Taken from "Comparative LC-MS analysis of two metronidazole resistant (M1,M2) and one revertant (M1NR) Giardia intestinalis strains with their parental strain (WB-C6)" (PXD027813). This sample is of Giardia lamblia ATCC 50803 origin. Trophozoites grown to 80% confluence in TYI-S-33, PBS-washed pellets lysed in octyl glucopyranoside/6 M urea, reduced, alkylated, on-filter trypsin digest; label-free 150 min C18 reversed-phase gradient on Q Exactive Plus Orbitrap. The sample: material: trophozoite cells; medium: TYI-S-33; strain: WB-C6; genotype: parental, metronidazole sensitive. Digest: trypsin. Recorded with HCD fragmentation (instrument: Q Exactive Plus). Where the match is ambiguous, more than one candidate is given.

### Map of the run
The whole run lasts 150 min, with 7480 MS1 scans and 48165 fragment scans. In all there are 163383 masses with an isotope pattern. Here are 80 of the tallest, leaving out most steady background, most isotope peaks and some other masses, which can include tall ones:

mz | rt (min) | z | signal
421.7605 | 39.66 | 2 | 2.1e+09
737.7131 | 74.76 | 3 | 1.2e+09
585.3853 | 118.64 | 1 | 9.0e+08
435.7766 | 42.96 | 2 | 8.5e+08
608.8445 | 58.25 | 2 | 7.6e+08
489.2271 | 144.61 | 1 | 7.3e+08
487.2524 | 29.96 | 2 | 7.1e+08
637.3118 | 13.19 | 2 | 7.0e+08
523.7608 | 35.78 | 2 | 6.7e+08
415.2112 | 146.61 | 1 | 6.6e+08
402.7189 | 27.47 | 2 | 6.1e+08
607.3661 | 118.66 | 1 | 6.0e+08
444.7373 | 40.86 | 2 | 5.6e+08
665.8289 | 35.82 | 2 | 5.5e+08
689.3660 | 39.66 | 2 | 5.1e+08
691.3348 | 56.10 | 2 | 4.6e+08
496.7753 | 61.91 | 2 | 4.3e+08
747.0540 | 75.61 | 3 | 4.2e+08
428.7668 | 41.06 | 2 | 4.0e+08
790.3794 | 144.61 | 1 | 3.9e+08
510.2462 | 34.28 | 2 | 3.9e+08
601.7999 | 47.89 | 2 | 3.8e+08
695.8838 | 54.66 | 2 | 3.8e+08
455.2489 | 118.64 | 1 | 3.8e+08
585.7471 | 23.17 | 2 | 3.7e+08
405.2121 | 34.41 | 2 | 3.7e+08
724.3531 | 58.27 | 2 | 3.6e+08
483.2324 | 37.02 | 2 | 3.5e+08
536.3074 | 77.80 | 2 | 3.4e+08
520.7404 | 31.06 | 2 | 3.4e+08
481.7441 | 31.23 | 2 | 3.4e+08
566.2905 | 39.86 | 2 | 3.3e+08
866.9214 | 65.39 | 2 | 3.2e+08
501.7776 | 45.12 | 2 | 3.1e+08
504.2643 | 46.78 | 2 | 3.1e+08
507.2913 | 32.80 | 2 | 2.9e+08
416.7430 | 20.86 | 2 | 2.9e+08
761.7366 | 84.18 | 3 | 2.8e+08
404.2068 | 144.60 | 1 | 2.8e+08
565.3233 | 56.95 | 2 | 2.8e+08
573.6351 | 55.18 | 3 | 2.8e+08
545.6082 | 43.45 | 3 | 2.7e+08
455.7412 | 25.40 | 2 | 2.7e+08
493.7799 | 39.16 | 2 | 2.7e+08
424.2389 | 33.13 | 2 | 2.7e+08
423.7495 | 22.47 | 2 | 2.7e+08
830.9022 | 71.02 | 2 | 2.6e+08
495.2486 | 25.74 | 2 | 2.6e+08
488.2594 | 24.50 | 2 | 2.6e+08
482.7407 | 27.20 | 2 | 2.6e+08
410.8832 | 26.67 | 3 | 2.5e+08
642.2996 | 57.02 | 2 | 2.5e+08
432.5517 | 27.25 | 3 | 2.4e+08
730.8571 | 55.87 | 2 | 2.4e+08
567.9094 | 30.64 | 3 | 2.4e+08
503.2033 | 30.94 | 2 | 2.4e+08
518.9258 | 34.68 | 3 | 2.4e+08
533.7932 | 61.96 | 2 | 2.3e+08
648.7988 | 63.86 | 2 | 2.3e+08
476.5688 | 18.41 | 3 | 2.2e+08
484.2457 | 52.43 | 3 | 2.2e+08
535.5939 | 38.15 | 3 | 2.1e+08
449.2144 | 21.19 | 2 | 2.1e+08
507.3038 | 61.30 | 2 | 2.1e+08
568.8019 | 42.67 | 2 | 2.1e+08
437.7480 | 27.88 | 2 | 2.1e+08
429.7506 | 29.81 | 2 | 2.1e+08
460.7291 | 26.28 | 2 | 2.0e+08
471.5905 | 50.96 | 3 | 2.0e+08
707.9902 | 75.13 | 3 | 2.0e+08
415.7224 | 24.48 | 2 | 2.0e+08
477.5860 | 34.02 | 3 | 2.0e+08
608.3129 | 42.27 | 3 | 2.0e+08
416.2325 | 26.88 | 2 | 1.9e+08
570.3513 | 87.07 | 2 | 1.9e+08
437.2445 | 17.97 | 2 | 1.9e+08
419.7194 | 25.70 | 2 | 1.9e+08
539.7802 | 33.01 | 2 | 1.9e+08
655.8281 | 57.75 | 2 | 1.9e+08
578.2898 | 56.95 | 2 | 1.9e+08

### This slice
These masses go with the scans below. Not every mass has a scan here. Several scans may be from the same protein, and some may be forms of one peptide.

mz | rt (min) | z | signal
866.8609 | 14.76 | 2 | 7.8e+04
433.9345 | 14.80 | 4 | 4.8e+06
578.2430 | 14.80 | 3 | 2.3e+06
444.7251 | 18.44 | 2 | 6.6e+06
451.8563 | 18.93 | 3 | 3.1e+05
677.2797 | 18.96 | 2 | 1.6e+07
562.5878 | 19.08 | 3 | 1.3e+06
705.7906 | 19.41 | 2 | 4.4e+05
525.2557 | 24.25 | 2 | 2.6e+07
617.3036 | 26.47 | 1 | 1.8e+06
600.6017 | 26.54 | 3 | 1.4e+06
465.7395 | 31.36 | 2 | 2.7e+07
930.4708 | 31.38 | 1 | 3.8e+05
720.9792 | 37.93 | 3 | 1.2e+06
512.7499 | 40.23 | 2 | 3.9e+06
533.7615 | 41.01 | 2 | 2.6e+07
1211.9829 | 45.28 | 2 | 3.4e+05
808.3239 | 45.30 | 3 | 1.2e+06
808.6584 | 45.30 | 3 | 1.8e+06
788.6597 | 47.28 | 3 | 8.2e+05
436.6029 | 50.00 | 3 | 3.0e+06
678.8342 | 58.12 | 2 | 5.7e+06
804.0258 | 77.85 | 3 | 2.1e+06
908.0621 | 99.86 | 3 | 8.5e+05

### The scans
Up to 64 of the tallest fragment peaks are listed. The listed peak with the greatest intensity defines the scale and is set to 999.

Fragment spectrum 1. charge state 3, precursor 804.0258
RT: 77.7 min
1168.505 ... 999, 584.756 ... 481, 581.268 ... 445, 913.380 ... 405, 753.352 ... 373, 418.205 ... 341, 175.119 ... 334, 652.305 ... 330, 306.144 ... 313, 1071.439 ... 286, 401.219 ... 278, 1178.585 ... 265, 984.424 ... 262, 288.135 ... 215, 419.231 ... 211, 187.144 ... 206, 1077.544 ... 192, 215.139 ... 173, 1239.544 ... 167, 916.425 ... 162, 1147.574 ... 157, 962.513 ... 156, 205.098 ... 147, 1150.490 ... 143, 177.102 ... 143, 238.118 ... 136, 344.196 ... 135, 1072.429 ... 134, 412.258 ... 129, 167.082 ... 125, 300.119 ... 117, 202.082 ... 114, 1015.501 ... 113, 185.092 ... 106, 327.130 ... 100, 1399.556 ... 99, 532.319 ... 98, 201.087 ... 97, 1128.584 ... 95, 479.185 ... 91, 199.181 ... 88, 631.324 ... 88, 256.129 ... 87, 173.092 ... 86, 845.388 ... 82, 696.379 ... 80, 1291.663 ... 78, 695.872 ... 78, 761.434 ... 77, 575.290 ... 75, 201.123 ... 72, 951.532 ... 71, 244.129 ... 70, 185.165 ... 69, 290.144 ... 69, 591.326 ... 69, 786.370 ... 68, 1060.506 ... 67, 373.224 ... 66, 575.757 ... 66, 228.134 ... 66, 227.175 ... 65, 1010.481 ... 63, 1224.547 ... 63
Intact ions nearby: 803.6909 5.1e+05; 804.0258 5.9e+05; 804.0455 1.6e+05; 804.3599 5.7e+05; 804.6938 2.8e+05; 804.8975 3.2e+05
Best hit: GFTLINSNYC(cam)APSAC(cam)TAYGADR with an M+1 precursor [near certain]
Peak identities: 167.082: internal PS-18, 173.092: internal TA, 175.119: y1, 177.102: a2, 185.092: internal PS, 187.144: internal TL-28, 199.181: internal LI-28, 202.082: internal NS, 205.098: b2, 215.139: internal TL, 227.175: internal LI, 228.134: internal IN, 238.118: internal APS-18, 256.129: internal APS, 288.135: b3-18, 290.144: y2, 306.144: b3, 401.219: b4-18, 418.205: y4, 419.231: b4, 479.185: internal NSNY, 532.319: b5, 575.757: y11-18^2, 581.268: y5, 584.756: y11^2, 652.305: y6, 753.352: y7, 913.380: y8, 984.424: y9, 1010.481: b9, 1071.439: y10, 1150.490: y11-18, 1168.505: y11, 1224.547: b11-17, 1239.544: y12, 1399.556: y13

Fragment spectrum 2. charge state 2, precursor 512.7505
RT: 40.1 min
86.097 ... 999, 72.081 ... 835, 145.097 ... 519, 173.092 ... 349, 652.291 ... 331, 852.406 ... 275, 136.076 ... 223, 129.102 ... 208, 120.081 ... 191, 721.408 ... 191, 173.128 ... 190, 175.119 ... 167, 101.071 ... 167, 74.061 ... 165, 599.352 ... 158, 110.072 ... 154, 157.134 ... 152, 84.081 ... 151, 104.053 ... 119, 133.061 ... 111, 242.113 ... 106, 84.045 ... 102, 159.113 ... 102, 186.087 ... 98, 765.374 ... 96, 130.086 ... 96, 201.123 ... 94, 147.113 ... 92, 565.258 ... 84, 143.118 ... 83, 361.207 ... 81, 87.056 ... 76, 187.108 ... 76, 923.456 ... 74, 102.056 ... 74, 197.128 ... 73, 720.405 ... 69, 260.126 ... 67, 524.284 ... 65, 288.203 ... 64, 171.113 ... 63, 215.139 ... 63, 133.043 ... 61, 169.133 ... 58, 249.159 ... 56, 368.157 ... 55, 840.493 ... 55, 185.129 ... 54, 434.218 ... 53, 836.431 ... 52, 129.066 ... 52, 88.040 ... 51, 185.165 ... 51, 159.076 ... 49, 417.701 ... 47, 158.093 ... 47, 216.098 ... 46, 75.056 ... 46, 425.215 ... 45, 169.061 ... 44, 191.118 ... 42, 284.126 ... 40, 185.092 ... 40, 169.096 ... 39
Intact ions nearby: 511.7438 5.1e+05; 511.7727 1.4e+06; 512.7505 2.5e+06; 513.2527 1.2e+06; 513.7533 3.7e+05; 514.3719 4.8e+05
Best hit: TASLSMC(cam)VR [near certain]
Peak identities: 72.081: V immonium, 74.061: a1, 86.097: L/I immonium, 104.053: M immonium, 133.043: C(cam) immonium, 145.097: a2, 158.093: y1-17, 159.076: internal AS, 173.092: b2, 173.128: internal SL-28, 175.119: y1, 201.123: internal SL, 242.113: b3-18, 260.126: b3, 417.701: y7-18^2, 434.218: y3, 565.258: y4, 652.291: y5, 765.374: y6, 852.406: y7

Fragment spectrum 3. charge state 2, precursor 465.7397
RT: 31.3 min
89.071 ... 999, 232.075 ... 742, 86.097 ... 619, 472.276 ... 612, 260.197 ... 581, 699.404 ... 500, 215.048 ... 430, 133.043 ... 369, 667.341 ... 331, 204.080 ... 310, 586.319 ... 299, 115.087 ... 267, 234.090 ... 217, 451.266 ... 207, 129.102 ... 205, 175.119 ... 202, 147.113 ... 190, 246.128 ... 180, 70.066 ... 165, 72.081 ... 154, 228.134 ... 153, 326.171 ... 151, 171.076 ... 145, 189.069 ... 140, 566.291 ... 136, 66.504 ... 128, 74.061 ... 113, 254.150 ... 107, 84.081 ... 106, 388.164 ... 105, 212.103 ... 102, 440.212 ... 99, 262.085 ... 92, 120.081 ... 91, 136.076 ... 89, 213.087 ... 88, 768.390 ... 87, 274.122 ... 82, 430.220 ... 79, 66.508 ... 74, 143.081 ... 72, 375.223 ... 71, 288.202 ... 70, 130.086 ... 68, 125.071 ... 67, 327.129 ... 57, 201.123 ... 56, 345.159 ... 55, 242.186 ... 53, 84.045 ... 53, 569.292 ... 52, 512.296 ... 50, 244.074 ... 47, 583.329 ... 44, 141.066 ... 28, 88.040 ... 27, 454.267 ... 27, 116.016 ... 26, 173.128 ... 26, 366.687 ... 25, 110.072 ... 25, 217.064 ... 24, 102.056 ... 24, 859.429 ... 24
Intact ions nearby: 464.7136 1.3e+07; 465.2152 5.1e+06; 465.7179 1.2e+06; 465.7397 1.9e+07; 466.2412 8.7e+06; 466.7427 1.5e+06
Best hit: AC(cam)LNPDLK [near certain]
Peak identities: 70.066: P immonium, 84.081: K-17 immonium, 86.097: L/I immonium, 88.040: D immonium, 129.102: y1-18, 130.086: y1-17, 133.043: C(cam) immonium, 147.113: y1, 204.080: a2, 212.103: internal NP, 213.087: internal PD, 228.134: internal LN, 232.075: b2, 242.186: y2-18, 246.128: internal C(cam)L-28, 260.197: y2, 274.122: internal C(cam)L, 326.171: internal PDL, 327.129: internal NPD, 345.159: b3, 375.223: y3, 388.164: internal C(cam)LN, 430.220: y7^2, 440.212: internal LNPD, 454.267: y4-18, 472.276: y4, 569.292: y5-17, 586.319: y5, 699.404: y6, 859.429: y7
Likely co-fragmented peptide: C(cam)TTDYLR (2+, m/z 464.71): 175.119: y1, 262.085: b2, 288.202: y2, 451.266: y3, 566.291: y4, 667.341: y5, 768.390: y6

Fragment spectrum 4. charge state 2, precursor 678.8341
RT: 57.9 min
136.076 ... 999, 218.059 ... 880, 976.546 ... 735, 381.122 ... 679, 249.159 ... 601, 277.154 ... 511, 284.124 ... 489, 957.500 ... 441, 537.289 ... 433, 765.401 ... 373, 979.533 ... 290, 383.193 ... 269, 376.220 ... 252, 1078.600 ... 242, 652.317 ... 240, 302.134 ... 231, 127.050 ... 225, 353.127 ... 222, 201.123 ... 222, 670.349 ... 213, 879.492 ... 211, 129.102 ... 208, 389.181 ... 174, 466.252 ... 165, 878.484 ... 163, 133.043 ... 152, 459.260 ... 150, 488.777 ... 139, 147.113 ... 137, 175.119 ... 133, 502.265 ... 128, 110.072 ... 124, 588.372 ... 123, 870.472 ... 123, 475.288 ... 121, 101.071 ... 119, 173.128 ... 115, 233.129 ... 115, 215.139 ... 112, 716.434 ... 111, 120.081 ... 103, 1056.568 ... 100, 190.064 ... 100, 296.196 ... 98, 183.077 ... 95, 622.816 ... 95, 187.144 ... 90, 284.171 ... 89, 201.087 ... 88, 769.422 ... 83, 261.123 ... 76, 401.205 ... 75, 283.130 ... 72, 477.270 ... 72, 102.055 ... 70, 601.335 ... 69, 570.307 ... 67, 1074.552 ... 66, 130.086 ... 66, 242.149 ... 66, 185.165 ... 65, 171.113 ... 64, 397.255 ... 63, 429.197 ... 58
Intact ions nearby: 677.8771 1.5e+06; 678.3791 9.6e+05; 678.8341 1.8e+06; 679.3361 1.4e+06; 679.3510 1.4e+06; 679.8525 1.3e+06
Best hit: C(cam)GYPYQLVGTAK [near certain]
Peak identities: 101.071: Q immonium, 129.102: y1-18, 130.086: y1-17, 133.043: a1, 136.076: Y immonium, 147.113: y1, 190.064: a2, 201.123: y2-17, 218.059: b2, 353.127: a3, 376.220: y4, 381.122: b3, 389.181: internal PYQ, 475.288: y5, 488.777: y9^2, 502.265: internal PYQL, 570.307: y10^2, 588.372: y6, 601.335: internal PYQLV, 716.434: y7, 879.492: y8, 976.546: y9
Likely co-fragmented peptide: YIVTIIDAPGHR (2+, m/z 677.88): 175.119: y1, 277.154: b2, 466.252: y4, 477.270: b4, 537.289: y5, 652.317: y6, 765.401: y7, 878.484: y8, 979.533: y9, 1078.600: y10

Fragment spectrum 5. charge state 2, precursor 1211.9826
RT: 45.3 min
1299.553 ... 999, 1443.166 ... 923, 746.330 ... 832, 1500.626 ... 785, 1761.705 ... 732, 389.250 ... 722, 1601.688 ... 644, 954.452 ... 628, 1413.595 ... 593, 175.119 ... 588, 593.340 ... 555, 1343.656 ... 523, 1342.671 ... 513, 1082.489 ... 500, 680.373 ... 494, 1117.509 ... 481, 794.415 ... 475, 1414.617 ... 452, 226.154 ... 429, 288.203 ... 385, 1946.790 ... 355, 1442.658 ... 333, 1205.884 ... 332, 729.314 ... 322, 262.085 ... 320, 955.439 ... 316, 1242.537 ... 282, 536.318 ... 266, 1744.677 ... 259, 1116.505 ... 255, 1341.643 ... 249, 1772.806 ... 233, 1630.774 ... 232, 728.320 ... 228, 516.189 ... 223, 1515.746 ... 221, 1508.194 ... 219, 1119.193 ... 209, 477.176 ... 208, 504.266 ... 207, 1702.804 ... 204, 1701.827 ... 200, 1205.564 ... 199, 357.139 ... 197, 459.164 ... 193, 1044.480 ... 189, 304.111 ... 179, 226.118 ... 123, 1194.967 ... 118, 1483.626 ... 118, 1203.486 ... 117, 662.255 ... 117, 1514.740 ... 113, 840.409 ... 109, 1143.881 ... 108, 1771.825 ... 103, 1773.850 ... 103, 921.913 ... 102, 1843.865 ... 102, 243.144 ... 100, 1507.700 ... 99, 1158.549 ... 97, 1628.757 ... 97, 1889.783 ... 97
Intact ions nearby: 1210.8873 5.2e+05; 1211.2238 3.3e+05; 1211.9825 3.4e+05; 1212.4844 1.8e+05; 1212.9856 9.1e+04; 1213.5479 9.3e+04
Best hit: TC(cam)SGAGQC(cam)TSNGC(cam)QC(cam)NSGFTLR [near certain]
Peak identities: 175.119: y1, 262.085: b2, 288.203: y2, 389.250: y3, 459.164: b5-18, 477.176: b5, 516.189: b6-18, 536.318: y4, 593.340: y5, 662.255: b7, 680.373: y6, 794.415: y7, 954.452: y8, 1242.537: y10, 1299.553: y11, 1413.595: y12, 1500.626: y13, 1601.688: y14, 1744.677: y15-17, 1761.705: y15, 1889.783: y16, 1946.790: y17

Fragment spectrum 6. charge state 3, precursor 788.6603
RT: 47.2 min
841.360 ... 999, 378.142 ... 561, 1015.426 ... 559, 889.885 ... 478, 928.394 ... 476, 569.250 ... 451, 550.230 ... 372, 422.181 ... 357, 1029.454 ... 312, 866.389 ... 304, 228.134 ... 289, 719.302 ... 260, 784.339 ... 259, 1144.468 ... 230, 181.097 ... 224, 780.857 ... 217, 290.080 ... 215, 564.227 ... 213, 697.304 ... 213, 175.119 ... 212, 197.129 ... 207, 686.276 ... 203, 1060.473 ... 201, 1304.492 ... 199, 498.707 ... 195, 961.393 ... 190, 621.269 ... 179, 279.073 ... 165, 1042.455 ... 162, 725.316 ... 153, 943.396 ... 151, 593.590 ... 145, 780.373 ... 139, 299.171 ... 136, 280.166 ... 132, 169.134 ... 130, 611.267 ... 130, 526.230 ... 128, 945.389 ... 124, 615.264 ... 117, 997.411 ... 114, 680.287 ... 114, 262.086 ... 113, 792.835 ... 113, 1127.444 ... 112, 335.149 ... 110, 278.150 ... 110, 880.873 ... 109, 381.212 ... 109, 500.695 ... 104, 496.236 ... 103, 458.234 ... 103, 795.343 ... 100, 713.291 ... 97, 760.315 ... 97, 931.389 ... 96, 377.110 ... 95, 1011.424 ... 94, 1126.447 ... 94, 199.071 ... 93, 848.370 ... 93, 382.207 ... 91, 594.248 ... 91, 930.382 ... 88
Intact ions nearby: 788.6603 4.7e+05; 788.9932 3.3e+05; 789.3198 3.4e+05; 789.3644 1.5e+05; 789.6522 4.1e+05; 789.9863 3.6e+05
Best hit: AGVATEC(cam)GTGGVC(cam)ESSGSQFSC(cam)R [near certain]
Peak identities: 175.119: y1, 228.134: b3, 262.086: internal EC(cam)-28, 290.080: internal EC(cam), 299.171: b4, 335.149: y2, 377.110: internal C(cam)ES, 382.207: b5-18, 422.181: y3, 564.227: y10-17^2, 569.250: y4, 680.287: y5-17, 697.304: y5, 784.339: y6, 841.360: y7, 928.394: y8, 943.396: b11-18, 997.411: y9-18, 1015.426: y9, 1042.455: b12-18, 1060.473: b12, 1126.447: y10-18, 1127.444: y10-17, 1144.468: y10, 1304.492: y11

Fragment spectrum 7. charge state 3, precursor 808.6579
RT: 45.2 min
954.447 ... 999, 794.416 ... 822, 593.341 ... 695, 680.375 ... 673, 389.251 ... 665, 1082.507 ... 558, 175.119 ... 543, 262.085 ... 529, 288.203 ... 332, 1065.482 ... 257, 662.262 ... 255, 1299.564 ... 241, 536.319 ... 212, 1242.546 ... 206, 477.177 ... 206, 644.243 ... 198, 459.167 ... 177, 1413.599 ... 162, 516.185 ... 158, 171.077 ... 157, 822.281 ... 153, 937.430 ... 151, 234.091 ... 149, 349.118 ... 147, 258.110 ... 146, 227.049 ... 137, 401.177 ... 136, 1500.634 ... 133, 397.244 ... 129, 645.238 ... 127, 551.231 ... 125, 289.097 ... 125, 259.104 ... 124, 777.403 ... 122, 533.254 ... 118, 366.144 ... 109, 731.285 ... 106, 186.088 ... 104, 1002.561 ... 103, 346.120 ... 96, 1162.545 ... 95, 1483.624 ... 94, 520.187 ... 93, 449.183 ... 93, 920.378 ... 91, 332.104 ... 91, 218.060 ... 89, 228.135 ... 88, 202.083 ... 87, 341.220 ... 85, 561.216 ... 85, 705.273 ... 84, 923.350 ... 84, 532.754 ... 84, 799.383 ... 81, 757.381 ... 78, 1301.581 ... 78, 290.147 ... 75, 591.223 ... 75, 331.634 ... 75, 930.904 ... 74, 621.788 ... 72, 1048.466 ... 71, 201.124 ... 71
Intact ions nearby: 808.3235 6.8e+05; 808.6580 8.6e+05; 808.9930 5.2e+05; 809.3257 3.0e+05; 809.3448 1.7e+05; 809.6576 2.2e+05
Best hit: TC(cam)SGAGQC(cam)TSNGC(cam)QC(cam)NSGFTLR with an M+1 precursor [near certain]
Peak identities: 175.119: y1, 186.088: internal GQ, 202.083: internal SN, 218.060: internal GC(cam), 234.091: a2, 259.104: internal SNG, 262.085: b2, 288.203: y2, 289.097: internal QC(cam), 332.104: internal NGC(cam), 346.120: internal GQC(cam), 349.118: b3, 389.251: y3, 449.183: a5, 459.167: b5-18, 477.177: b5, 516.185: b6-18, 532.754: y9-18^2, 533.254: y9-18^2 isotope, 536.319: y4, 593.341: y5, 644.243: b7-18, 662.262: b7, 680.375: y6, 794.416: y7, 822.281: b8, 937.430: y8-17, 954.447: y8, 1065.482: y9-17, 1082.507: y9, 1242.546: y10, 1299.564: y11, 1413.599: y12, 1500.634: y13

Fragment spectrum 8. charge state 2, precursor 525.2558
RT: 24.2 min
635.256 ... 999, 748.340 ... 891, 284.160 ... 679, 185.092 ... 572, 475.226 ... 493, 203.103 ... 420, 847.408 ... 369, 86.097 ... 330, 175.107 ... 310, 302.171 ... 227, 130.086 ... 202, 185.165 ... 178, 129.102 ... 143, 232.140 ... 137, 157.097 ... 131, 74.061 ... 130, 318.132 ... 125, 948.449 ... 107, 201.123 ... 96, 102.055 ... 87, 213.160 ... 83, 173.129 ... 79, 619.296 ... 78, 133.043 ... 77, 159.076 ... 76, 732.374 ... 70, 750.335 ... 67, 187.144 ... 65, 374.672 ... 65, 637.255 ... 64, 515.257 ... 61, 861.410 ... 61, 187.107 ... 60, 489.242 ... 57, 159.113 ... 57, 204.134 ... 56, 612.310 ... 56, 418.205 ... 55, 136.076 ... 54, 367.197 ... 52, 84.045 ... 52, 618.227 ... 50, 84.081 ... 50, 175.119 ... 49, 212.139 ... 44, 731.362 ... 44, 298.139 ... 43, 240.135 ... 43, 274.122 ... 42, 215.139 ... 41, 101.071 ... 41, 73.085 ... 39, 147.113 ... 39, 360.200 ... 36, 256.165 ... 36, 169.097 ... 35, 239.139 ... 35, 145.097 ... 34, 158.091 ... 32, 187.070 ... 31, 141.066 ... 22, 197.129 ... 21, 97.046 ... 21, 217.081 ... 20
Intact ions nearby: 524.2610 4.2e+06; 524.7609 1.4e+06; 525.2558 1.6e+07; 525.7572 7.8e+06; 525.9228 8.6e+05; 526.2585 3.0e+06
Best hit: TTVLC(cam)GGEGR [near certain]
Peak identities: 74.061: a1, 84.045: E-18 immonium, 86.097: L/I immonium, 102.055: E immonium, 133.043: C(cam) immonium, 158.091: y1-17, 159.076: internal GE-28, 173.129: internal TV-28, 175.107: a2, 175.119: y1, 185.092: b2-18, 185.165: internal VL-28, 187.070: internal GE, 201.123: internal TV, 203.103: b2, 213.160: internal VL, 232.140: y2, 274.122: internal LC(cam), 284.160: b3-18, 302.171: b3, 318.132: y6^2, 374.672: y7^2, 418.205: y4, 475.226: y5, 618.227: y6-17, 635.256: y6, 748.340: y7, 847.408: y8, 948.449: y9

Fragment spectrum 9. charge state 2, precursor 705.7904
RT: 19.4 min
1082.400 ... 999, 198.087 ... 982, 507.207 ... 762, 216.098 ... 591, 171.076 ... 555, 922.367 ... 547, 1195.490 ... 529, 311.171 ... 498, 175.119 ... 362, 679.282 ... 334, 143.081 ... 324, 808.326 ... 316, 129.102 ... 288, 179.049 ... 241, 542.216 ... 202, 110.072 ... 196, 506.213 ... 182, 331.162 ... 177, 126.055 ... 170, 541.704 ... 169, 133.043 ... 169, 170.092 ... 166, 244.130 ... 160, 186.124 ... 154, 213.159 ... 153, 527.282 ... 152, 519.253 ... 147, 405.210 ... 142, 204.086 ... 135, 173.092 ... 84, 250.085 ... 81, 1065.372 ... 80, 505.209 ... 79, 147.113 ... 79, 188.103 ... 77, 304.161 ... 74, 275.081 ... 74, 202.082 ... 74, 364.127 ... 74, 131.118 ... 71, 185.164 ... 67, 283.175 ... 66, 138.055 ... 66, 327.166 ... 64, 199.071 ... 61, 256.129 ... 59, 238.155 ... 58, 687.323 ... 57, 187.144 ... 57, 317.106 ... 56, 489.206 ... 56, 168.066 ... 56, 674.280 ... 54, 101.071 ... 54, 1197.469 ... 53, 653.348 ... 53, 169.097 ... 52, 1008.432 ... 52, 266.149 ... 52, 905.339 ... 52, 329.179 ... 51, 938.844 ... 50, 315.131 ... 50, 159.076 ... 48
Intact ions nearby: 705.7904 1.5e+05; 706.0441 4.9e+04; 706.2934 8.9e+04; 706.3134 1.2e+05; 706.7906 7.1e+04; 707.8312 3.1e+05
Best hit: (cam)-GTLC(cam)NEC(cam)NTER [likely]
Peak identities: 133.043: C(cam) immonium, 175.119: y1, 188.103: a2, 198.087: b2-18, 216.098: b2, 275.081: internal C(cam)N, 304.161: y2, 311.171: b3-18, 329.179: b3, 405.210: y3, 519.253: y4, 541.704: y8^2, 679.282: y5, 808.326: y6, 905.339: y7-17, 922.367: y7, 1065.372: y8-17, 1082.400: y8, 1195.490: y9

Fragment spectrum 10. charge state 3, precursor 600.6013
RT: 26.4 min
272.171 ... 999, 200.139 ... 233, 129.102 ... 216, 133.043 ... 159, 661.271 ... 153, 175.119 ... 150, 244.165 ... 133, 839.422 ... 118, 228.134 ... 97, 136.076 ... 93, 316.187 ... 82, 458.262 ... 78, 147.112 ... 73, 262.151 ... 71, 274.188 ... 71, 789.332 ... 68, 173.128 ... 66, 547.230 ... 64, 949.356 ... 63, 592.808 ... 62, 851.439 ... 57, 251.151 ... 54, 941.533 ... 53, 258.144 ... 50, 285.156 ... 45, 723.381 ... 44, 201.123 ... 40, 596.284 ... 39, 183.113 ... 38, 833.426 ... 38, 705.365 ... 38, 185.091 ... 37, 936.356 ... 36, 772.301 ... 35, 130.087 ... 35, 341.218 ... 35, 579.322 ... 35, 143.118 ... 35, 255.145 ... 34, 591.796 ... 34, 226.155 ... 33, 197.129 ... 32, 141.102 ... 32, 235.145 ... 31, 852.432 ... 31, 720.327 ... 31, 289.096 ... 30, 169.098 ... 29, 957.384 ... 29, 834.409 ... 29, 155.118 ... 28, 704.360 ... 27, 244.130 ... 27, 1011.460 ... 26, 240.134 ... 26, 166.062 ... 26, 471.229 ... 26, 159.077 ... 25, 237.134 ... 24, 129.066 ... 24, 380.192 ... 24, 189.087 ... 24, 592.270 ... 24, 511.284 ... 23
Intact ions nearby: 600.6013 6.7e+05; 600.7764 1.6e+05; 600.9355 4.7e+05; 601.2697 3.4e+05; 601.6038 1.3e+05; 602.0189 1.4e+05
Best hit: NLIHTGSQC(cam)QNC(cam)DPR [near certain]
Peak identities: 133.043: C(cam) immonium, 159.077: internal TG, 175.119: y1, 200.139: a2, 228.134: b2, 251.151: internal IH, 255.145: y2-17, 272.171: y2, 289.096: internal QC(cam), 341.218: b3, 547.230: y4, 579.322: b5, 661.271: y5, 705.365: b7-18, 723.381: b7, 772.301: y6-17, 789.332: y6, 833.426: b8-18, 834.409: b8-17, 851.439: b8, 949.356: y7, 1011.460: b9

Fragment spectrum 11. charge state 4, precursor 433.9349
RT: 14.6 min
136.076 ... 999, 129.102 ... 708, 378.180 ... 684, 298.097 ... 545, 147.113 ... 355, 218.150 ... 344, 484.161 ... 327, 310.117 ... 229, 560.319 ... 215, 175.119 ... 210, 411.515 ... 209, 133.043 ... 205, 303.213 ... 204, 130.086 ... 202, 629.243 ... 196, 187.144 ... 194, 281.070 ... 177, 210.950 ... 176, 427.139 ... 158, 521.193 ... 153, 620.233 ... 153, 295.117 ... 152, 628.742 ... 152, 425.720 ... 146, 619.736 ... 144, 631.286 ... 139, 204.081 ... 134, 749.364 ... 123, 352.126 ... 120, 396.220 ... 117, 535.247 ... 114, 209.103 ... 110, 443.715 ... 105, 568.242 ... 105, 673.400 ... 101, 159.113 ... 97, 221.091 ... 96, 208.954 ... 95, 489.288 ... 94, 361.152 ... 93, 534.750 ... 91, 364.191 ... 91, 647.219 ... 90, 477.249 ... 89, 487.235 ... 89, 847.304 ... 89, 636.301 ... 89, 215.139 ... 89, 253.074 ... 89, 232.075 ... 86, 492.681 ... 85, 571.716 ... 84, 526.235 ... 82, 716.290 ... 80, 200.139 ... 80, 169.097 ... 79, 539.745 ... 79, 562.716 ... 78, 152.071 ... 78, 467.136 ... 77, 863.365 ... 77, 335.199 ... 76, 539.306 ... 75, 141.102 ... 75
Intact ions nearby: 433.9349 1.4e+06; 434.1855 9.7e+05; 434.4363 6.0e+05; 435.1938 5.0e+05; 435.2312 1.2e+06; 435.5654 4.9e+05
Best hit: C(cam)HEGYEAHGTNVC(cam)AK [near certain]
Peak identities: 129.102: y1-18, 130.086: y1-17, 133.043: a1, 136.076: Y immonium, 147.113: y1, 200.139: y2-18, 204.081: internal C(cam)A-28, 209.103: internal AH, 218.150: y2, 221.091: internal GY, 232.075: internal C(cam)A, 298.097: b2, 361.152: y3-17, 378.180: y3, 427.139: b3, 443.715: y8^2, 477.249: y4, 484.161: b4, 492.681: b8^2, 521.193: b9^2, 534.750: y10-18^2, 535.247: y10-18^2 isotope, 562.716: b10-18^2, 571.716: b10^2, 619.736: b11-18^2, 620.233: b11-17^2, 628.742: b11^2, 629.243: b11^2 isotope, 647.219: b5, 749.364: y7, 847.304: b7

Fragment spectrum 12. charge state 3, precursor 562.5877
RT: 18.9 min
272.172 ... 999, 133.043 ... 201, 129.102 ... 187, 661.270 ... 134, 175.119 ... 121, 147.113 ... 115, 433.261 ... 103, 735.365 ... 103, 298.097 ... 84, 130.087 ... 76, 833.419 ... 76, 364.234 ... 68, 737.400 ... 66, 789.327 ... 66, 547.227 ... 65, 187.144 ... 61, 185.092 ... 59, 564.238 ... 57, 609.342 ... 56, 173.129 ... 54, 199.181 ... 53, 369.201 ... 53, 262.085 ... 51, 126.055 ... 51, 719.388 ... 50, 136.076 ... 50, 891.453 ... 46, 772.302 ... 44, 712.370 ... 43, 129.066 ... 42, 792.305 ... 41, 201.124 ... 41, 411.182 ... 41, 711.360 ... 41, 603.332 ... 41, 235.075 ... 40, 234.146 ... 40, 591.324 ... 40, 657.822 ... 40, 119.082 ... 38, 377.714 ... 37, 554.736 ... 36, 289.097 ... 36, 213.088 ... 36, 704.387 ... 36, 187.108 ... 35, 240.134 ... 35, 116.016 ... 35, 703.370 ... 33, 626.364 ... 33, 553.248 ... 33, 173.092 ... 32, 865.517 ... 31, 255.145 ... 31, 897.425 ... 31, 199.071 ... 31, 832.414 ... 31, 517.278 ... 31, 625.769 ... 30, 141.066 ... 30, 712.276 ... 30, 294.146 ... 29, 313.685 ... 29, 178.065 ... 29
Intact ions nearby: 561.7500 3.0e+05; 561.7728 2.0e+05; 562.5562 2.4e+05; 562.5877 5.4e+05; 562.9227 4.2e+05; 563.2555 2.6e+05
Compared with scan 10, the neutral mass is about 114.04 Da lighter. Recurring here: that scan's y1, y2, y4, y5 and y6. Shifted by that mass: scan 10's b7 to 609.342 (b6 here), b8 to 737.400 (b7 here), b9 to 897.425 (b8 here).
Best hit: LIHTGSQC(cam)QNC(cam)DPR [near certain]
Peak identities: 133.043: C(cam) immonium, 175.119: y1, 185.092: internal DP-28, 199.181: a2, 213.088: internal DP, 255.145: y2-17, 272.172: y2, 289.097: internal QC(cam), 364.234: b3, 369.201: b7^2, 547.227: y4, 591.324: b6-18, 609.342: b6, 661.270: y5, 719.388: b7-18, 737.400: b7, 772.302: y6-17, 789.327: y6, 897.425: b8

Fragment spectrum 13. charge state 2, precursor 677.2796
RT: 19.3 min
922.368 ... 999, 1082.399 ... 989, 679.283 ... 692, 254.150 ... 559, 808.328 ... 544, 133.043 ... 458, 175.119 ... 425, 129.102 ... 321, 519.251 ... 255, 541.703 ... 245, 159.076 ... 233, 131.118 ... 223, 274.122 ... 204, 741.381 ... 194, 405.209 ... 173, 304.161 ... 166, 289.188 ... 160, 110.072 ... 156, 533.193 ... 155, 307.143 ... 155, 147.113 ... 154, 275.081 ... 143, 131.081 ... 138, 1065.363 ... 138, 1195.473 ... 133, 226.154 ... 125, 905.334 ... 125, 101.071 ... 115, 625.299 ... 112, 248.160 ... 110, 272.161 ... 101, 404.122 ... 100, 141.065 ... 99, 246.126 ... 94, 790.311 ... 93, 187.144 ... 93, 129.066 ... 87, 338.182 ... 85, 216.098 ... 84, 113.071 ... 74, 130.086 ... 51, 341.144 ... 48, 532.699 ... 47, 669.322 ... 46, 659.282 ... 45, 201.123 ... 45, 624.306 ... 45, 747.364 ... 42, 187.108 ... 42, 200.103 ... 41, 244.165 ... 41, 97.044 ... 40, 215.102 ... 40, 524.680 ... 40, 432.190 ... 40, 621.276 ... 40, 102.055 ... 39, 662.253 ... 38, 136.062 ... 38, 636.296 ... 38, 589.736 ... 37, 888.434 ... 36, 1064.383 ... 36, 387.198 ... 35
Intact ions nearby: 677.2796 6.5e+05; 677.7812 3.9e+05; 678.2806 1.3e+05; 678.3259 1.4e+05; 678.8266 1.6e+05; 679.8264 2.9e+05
Best hit: GTLC(cam)NEC(cam)NTER [near certain]
Peak identities: 102.055: E immonium, 131.081: a2, 133.043: C(cam) immonium, 141.065: b2-18, 159.076: b2, 175.119: y1, 216.098: internal NT, 244.165: a3, 246.126: internal LC(cam)-28, 254.150: b3-18, 272.161: b3, 274.122: internal LC(cam), 275.081: internal C(cam)N, 304.161: y2, 387.198: y3-18, 404.122: internal C(cam)NE, 405.209: y3, 432.190: b4, 519.251: y4, 532.699: y8-18^2, 533.193: y8-17^2, 541.703: y8^2, 589.736: y9-17^2, 662.253: y5-17, 679.283: y5, 790.311: y6-18, 808.328: y6, 905.334: y7-17, 922.368: y7, 1064.383: y8-18, 1065.363: y8-17, 1082.399: y8, 1195.473: y9

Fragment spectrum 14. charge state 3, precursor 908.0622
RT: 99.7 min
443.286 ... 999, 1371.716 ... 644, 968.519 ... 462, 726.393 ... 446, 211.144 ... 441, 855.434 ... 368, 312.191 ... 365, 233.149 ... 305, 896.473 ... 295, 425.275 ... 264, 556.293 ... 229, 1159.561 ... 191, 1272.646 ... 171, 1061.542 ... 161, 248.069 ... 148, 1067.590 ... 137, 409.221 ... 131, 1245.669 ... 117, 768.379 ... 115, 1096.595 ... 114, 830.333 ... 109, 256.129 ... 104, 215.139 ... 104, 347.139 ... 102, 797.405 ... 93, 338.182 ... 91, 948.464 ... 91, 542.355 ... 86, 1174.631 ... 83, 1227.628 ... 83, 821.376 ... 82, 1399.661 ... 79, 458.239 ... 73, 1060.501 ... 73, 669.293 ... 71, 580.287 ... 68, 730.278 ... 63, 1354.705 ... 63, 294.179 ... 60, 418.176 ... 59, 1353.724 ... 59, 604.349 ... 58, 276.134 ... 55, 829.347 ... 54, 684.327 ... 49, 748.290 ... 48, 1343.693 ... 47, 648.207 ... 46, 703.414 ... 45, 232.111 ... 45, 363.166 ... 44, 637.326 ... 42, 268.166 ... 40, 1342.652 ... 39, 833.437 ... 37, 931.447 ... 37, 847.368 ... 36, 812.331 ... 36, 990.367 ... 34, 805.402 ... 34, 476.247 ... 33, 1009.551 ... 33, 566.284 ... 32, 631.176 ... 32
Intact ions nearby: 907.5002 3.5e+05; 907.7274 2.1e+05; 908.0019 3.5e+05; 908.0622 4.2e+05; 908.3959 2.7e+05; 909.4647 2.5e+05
Best hit: SC(cam)VADNTVC(cam)SNNGDC(cam)VLEGLFAYR with an M+1 precursor [near certain]
Peak identities: 248.069: b2, 338.182: y2, 347.139: b3, 409.221: y3, 418.176: b4, 476.247: y8-17^2, 556.293: y4, 726.393: y6, 730.278: b7-18, 748.290: b7, 829.347: b8-18, 830.333: b8-17, 847.368: b8, 855.434: y7, 968.519: y8, 990.367: b9-17, 1067.590: y9, 1227.628: y10, 1342.652: y11, 1399.661: y12

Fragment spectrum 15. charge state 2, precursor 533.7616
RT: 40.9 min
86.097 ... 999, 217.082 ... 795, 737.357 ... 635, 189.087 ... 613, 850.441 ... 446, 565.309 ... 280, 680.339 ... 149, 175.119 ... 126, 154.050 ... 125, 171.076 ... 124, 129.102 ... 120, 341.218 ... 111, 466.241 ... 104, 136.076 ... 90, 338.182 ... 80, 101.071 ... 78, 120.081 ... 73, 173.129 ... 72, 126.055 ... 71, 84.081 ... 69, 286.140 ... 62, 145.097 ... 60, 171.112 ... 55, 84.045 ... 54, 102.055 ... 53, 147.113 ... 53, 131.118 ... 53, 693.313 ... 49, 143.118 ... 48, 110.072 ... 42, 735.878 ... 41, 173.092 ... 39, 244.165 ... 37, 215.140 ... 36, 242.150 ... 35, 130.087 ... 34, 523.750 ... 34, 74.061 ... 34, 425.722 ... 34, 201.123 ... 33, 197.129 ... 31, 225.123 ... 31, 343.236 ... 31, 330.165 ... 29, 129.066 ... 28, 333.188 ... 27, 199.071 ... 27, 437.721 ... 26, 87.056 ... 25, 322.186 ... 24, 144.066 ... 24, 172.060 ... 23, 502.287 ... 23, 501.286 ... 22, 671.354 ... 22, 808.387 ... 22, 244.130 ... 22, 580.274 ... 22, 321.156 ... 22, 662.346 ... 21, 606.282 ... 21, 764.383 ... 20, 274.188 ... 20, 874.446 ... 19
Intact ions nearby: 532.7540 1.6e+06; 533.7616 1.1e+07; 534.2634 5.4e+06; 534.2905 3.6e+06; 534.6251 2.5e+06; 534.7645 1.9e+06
Best hit: SELGDVQYR [near certain]
Peak identities: 84.045: E-18 immonium, 86.097: L/I immonium, 101.071: Q immonium, 102.055: E immonium, 136.076: Y immonium, 143.118: internal LG-28, 171.112: internal LG, 175.119: y1, 189.087: a2, 199.071: b2-18, 217.082: b2, 286.140: internal LGD, 321.156: y2-17, 330.165: b3, 338.182: y2, 425.722: y7^2, 466.241: y3, 565.309: y4, 680.339: y5, 737.357: y6, 850.441: y7

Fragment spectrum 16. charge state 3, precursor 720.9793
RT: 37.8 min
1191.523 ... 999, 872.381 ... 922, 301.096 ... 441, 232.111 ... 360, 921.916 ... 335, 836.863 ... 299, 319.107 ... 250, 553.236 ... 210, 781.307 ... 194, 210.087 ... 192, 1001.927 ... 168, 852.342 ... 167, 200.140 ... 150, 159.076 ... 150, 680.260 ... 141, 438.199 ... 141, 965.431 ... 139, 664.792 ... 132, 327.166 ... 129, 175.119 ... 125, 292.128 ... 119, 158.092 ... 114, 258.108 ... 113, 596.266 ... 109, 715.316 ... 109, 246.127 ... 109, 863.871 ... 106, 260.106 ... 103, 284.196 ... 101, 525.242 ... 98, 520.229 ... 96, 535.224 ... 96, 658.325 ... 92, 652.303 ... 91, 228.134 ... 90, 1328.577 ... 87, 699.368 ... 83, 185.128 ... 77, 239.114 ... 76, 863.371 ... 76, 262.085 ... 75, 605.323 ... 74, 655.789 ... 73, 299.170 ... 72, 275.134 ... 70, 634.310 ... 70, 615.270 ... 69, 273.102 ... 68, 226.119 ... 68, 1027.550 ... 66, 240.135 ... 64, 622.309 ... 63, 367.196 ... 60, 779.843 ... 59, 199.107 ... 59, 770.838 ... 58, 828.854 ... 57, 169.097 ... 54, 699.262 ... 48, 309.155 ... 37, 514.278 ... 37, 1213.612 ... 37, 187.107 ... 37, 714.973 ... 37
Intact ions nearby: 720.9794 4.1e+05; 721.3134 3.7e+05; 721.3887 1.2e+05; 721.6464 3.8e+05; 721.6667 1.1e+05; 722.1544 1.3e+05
Best hit: GTC(cam)VANETHPELATC(cam)AC(cam)NR [near certain]
Peak identities: 158.092: y1-17, 159.076: b2, 175.119: y1, 185.128: internal LA, 232.111: internal C(cam)V-28, 239.114: internal TH, 260.106: internal C(cam)V, 262.085: internal TC(cam), 301.096: b3-18, 319.107: b3, 520.229: y4, 596.266: y10^2, 655.789: y11-18^2, 664.792: y11^2, 680.260: y5, 714.973: p-18^3, 715.316: y12^2, 770.838: y13-18^2, 779.843: y13^2, 781.307: y6, 836.863: y14^2, 852.342: y7, 863.371: y15-18^2, 863.871: y15-17^2, 872.381: y15^2, 921.916: y16^2, 965.431: y8, 1001.927: y17^2, 1191.523: y10, 1328.577: y11

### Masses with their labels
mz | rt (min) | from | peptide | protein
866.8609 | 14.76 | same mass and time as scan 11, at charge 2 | C(cam)HEGYEAHGTNVC(cam)AK | High cysteine membrane protein Group 1 (A8BRY1)
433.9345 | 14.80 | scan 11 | C(cam)HEGYEAHGTNVC(cam)AK | High cysteine membrane protein Group 1 (A8BRY1)
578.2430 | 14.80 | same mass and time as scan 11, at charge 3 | C(cam)HEGYEAHGTNVC(cam)AK | High cysteine membrane protein Group 1 (A8BRY1)
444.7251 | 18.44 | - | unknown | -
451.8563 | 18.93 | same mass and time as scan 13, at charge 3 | GTLC(cam)NEC(cam)NTER | High cysteine membrane protein Group 1 (A8BRY1)
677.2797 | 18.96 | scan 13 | GTLC(cam)NEC(cam)NTER | High cysteine membrane protein Group 1 (A8BRY1)
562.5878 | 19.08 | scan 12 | LIHTGSQC(cam)QNC(cam)DPR | High cysteine membrane protein Group 1 (A8BRY1)
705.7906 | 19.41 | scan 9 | (cam)-GTLC(cam)NEC(cam)NTER (uncertain) | High cysteine membrane protein Group 1 (A8BRY1), if the peptide is right
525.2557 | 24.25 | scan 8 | TTVLC(cam)GGEGR | High cysteine membrane protein Group 1 (A8BRY1)
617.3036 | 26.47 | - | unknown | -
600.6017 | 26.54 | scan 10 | NLIHTGSQC(cam)QNC(cam)DPR | High cysteine membrane protein Group 1 (A8BRY1)
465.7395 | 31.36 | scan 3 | AC(cam)LNPDLK | High cysteine membrane protein Group 1 (A8BRY1)
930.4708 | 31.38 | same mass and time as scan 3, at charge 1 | AC(cam)LNPDLK | High cysteine membrane protein Group 1 (A8BRY1)
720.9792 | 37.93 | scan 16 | GTC(cam)VANETHPELATC(cam)AC(cam)NR | High cysteine membrane protein Group 1 (A8BRY1)
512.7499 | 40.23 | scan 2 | TASLSMC(cam)VR | High cysteine membrane protein Group 1 (A8BRY1)
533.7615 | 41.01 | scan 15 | SELGDVQYR | High cysteine membrane protein Group 1 (A8BRY1)
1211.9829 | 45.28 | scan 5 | TC(cam)SGAGQC(cam)TSNGC(cam)QC(cam)NSGFTLR | High cysteine membrane protein Group 1 (A8BRY1)
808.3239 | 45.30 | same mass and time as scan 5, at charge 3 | TC(cam)SGAGQC(cam)TSNGC(cam)QC(cam)NSGFTLR | High cysteine membrane protein Group 1 (A8BRY1)
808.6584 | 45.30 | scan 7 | TC(cam)SGAGQC(cam)TSNGC(cam)QC(cam)NSGFTLR with an M+1 precursor | High cysteine membrane protein Group 1 (A8BRY1)
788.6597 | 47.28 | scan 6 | AGVATEC(cam)GTGGVC(cam)ESSGSQFSC(cam)R | High cysteine membrane protein Group 1 (A8BRY1)
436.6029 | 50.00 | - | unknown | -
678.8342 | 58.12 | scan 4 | C(cam)GYPYQLVGTAK | High cysteine membrane protein Group 1 (A8BRY1)
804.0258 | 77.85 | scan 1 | GFTLINSNYC(cam)APSAC(cam)TAYGADR with an M+1 precursor | High cysteine membrane protein Group 1 (A8BRY1)
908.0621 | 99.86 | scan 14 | SC(cam)VADNTVC(cam)SNNGDC(cam)VLEGLFAYR with an M+1 precursor | High cysteine membrane protein Group 1 (A8BRY1)

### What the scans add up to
- Scans 1, 2, 3, 4, 5, 6, 7, 8, 10, 11, 12, 13, 14, 15 and 16: 14 peptides of High cysteine membrane protein Group 1 (GL50803_0015317, A8BRY1). These scans cover residues 153-167, 219-230, 241-263, 342-365, 368-382, 393-414, 461-471, 600-608, 615-622, 727-777 and 866-874 of its 1615 residues. Scan 9 may belong here too.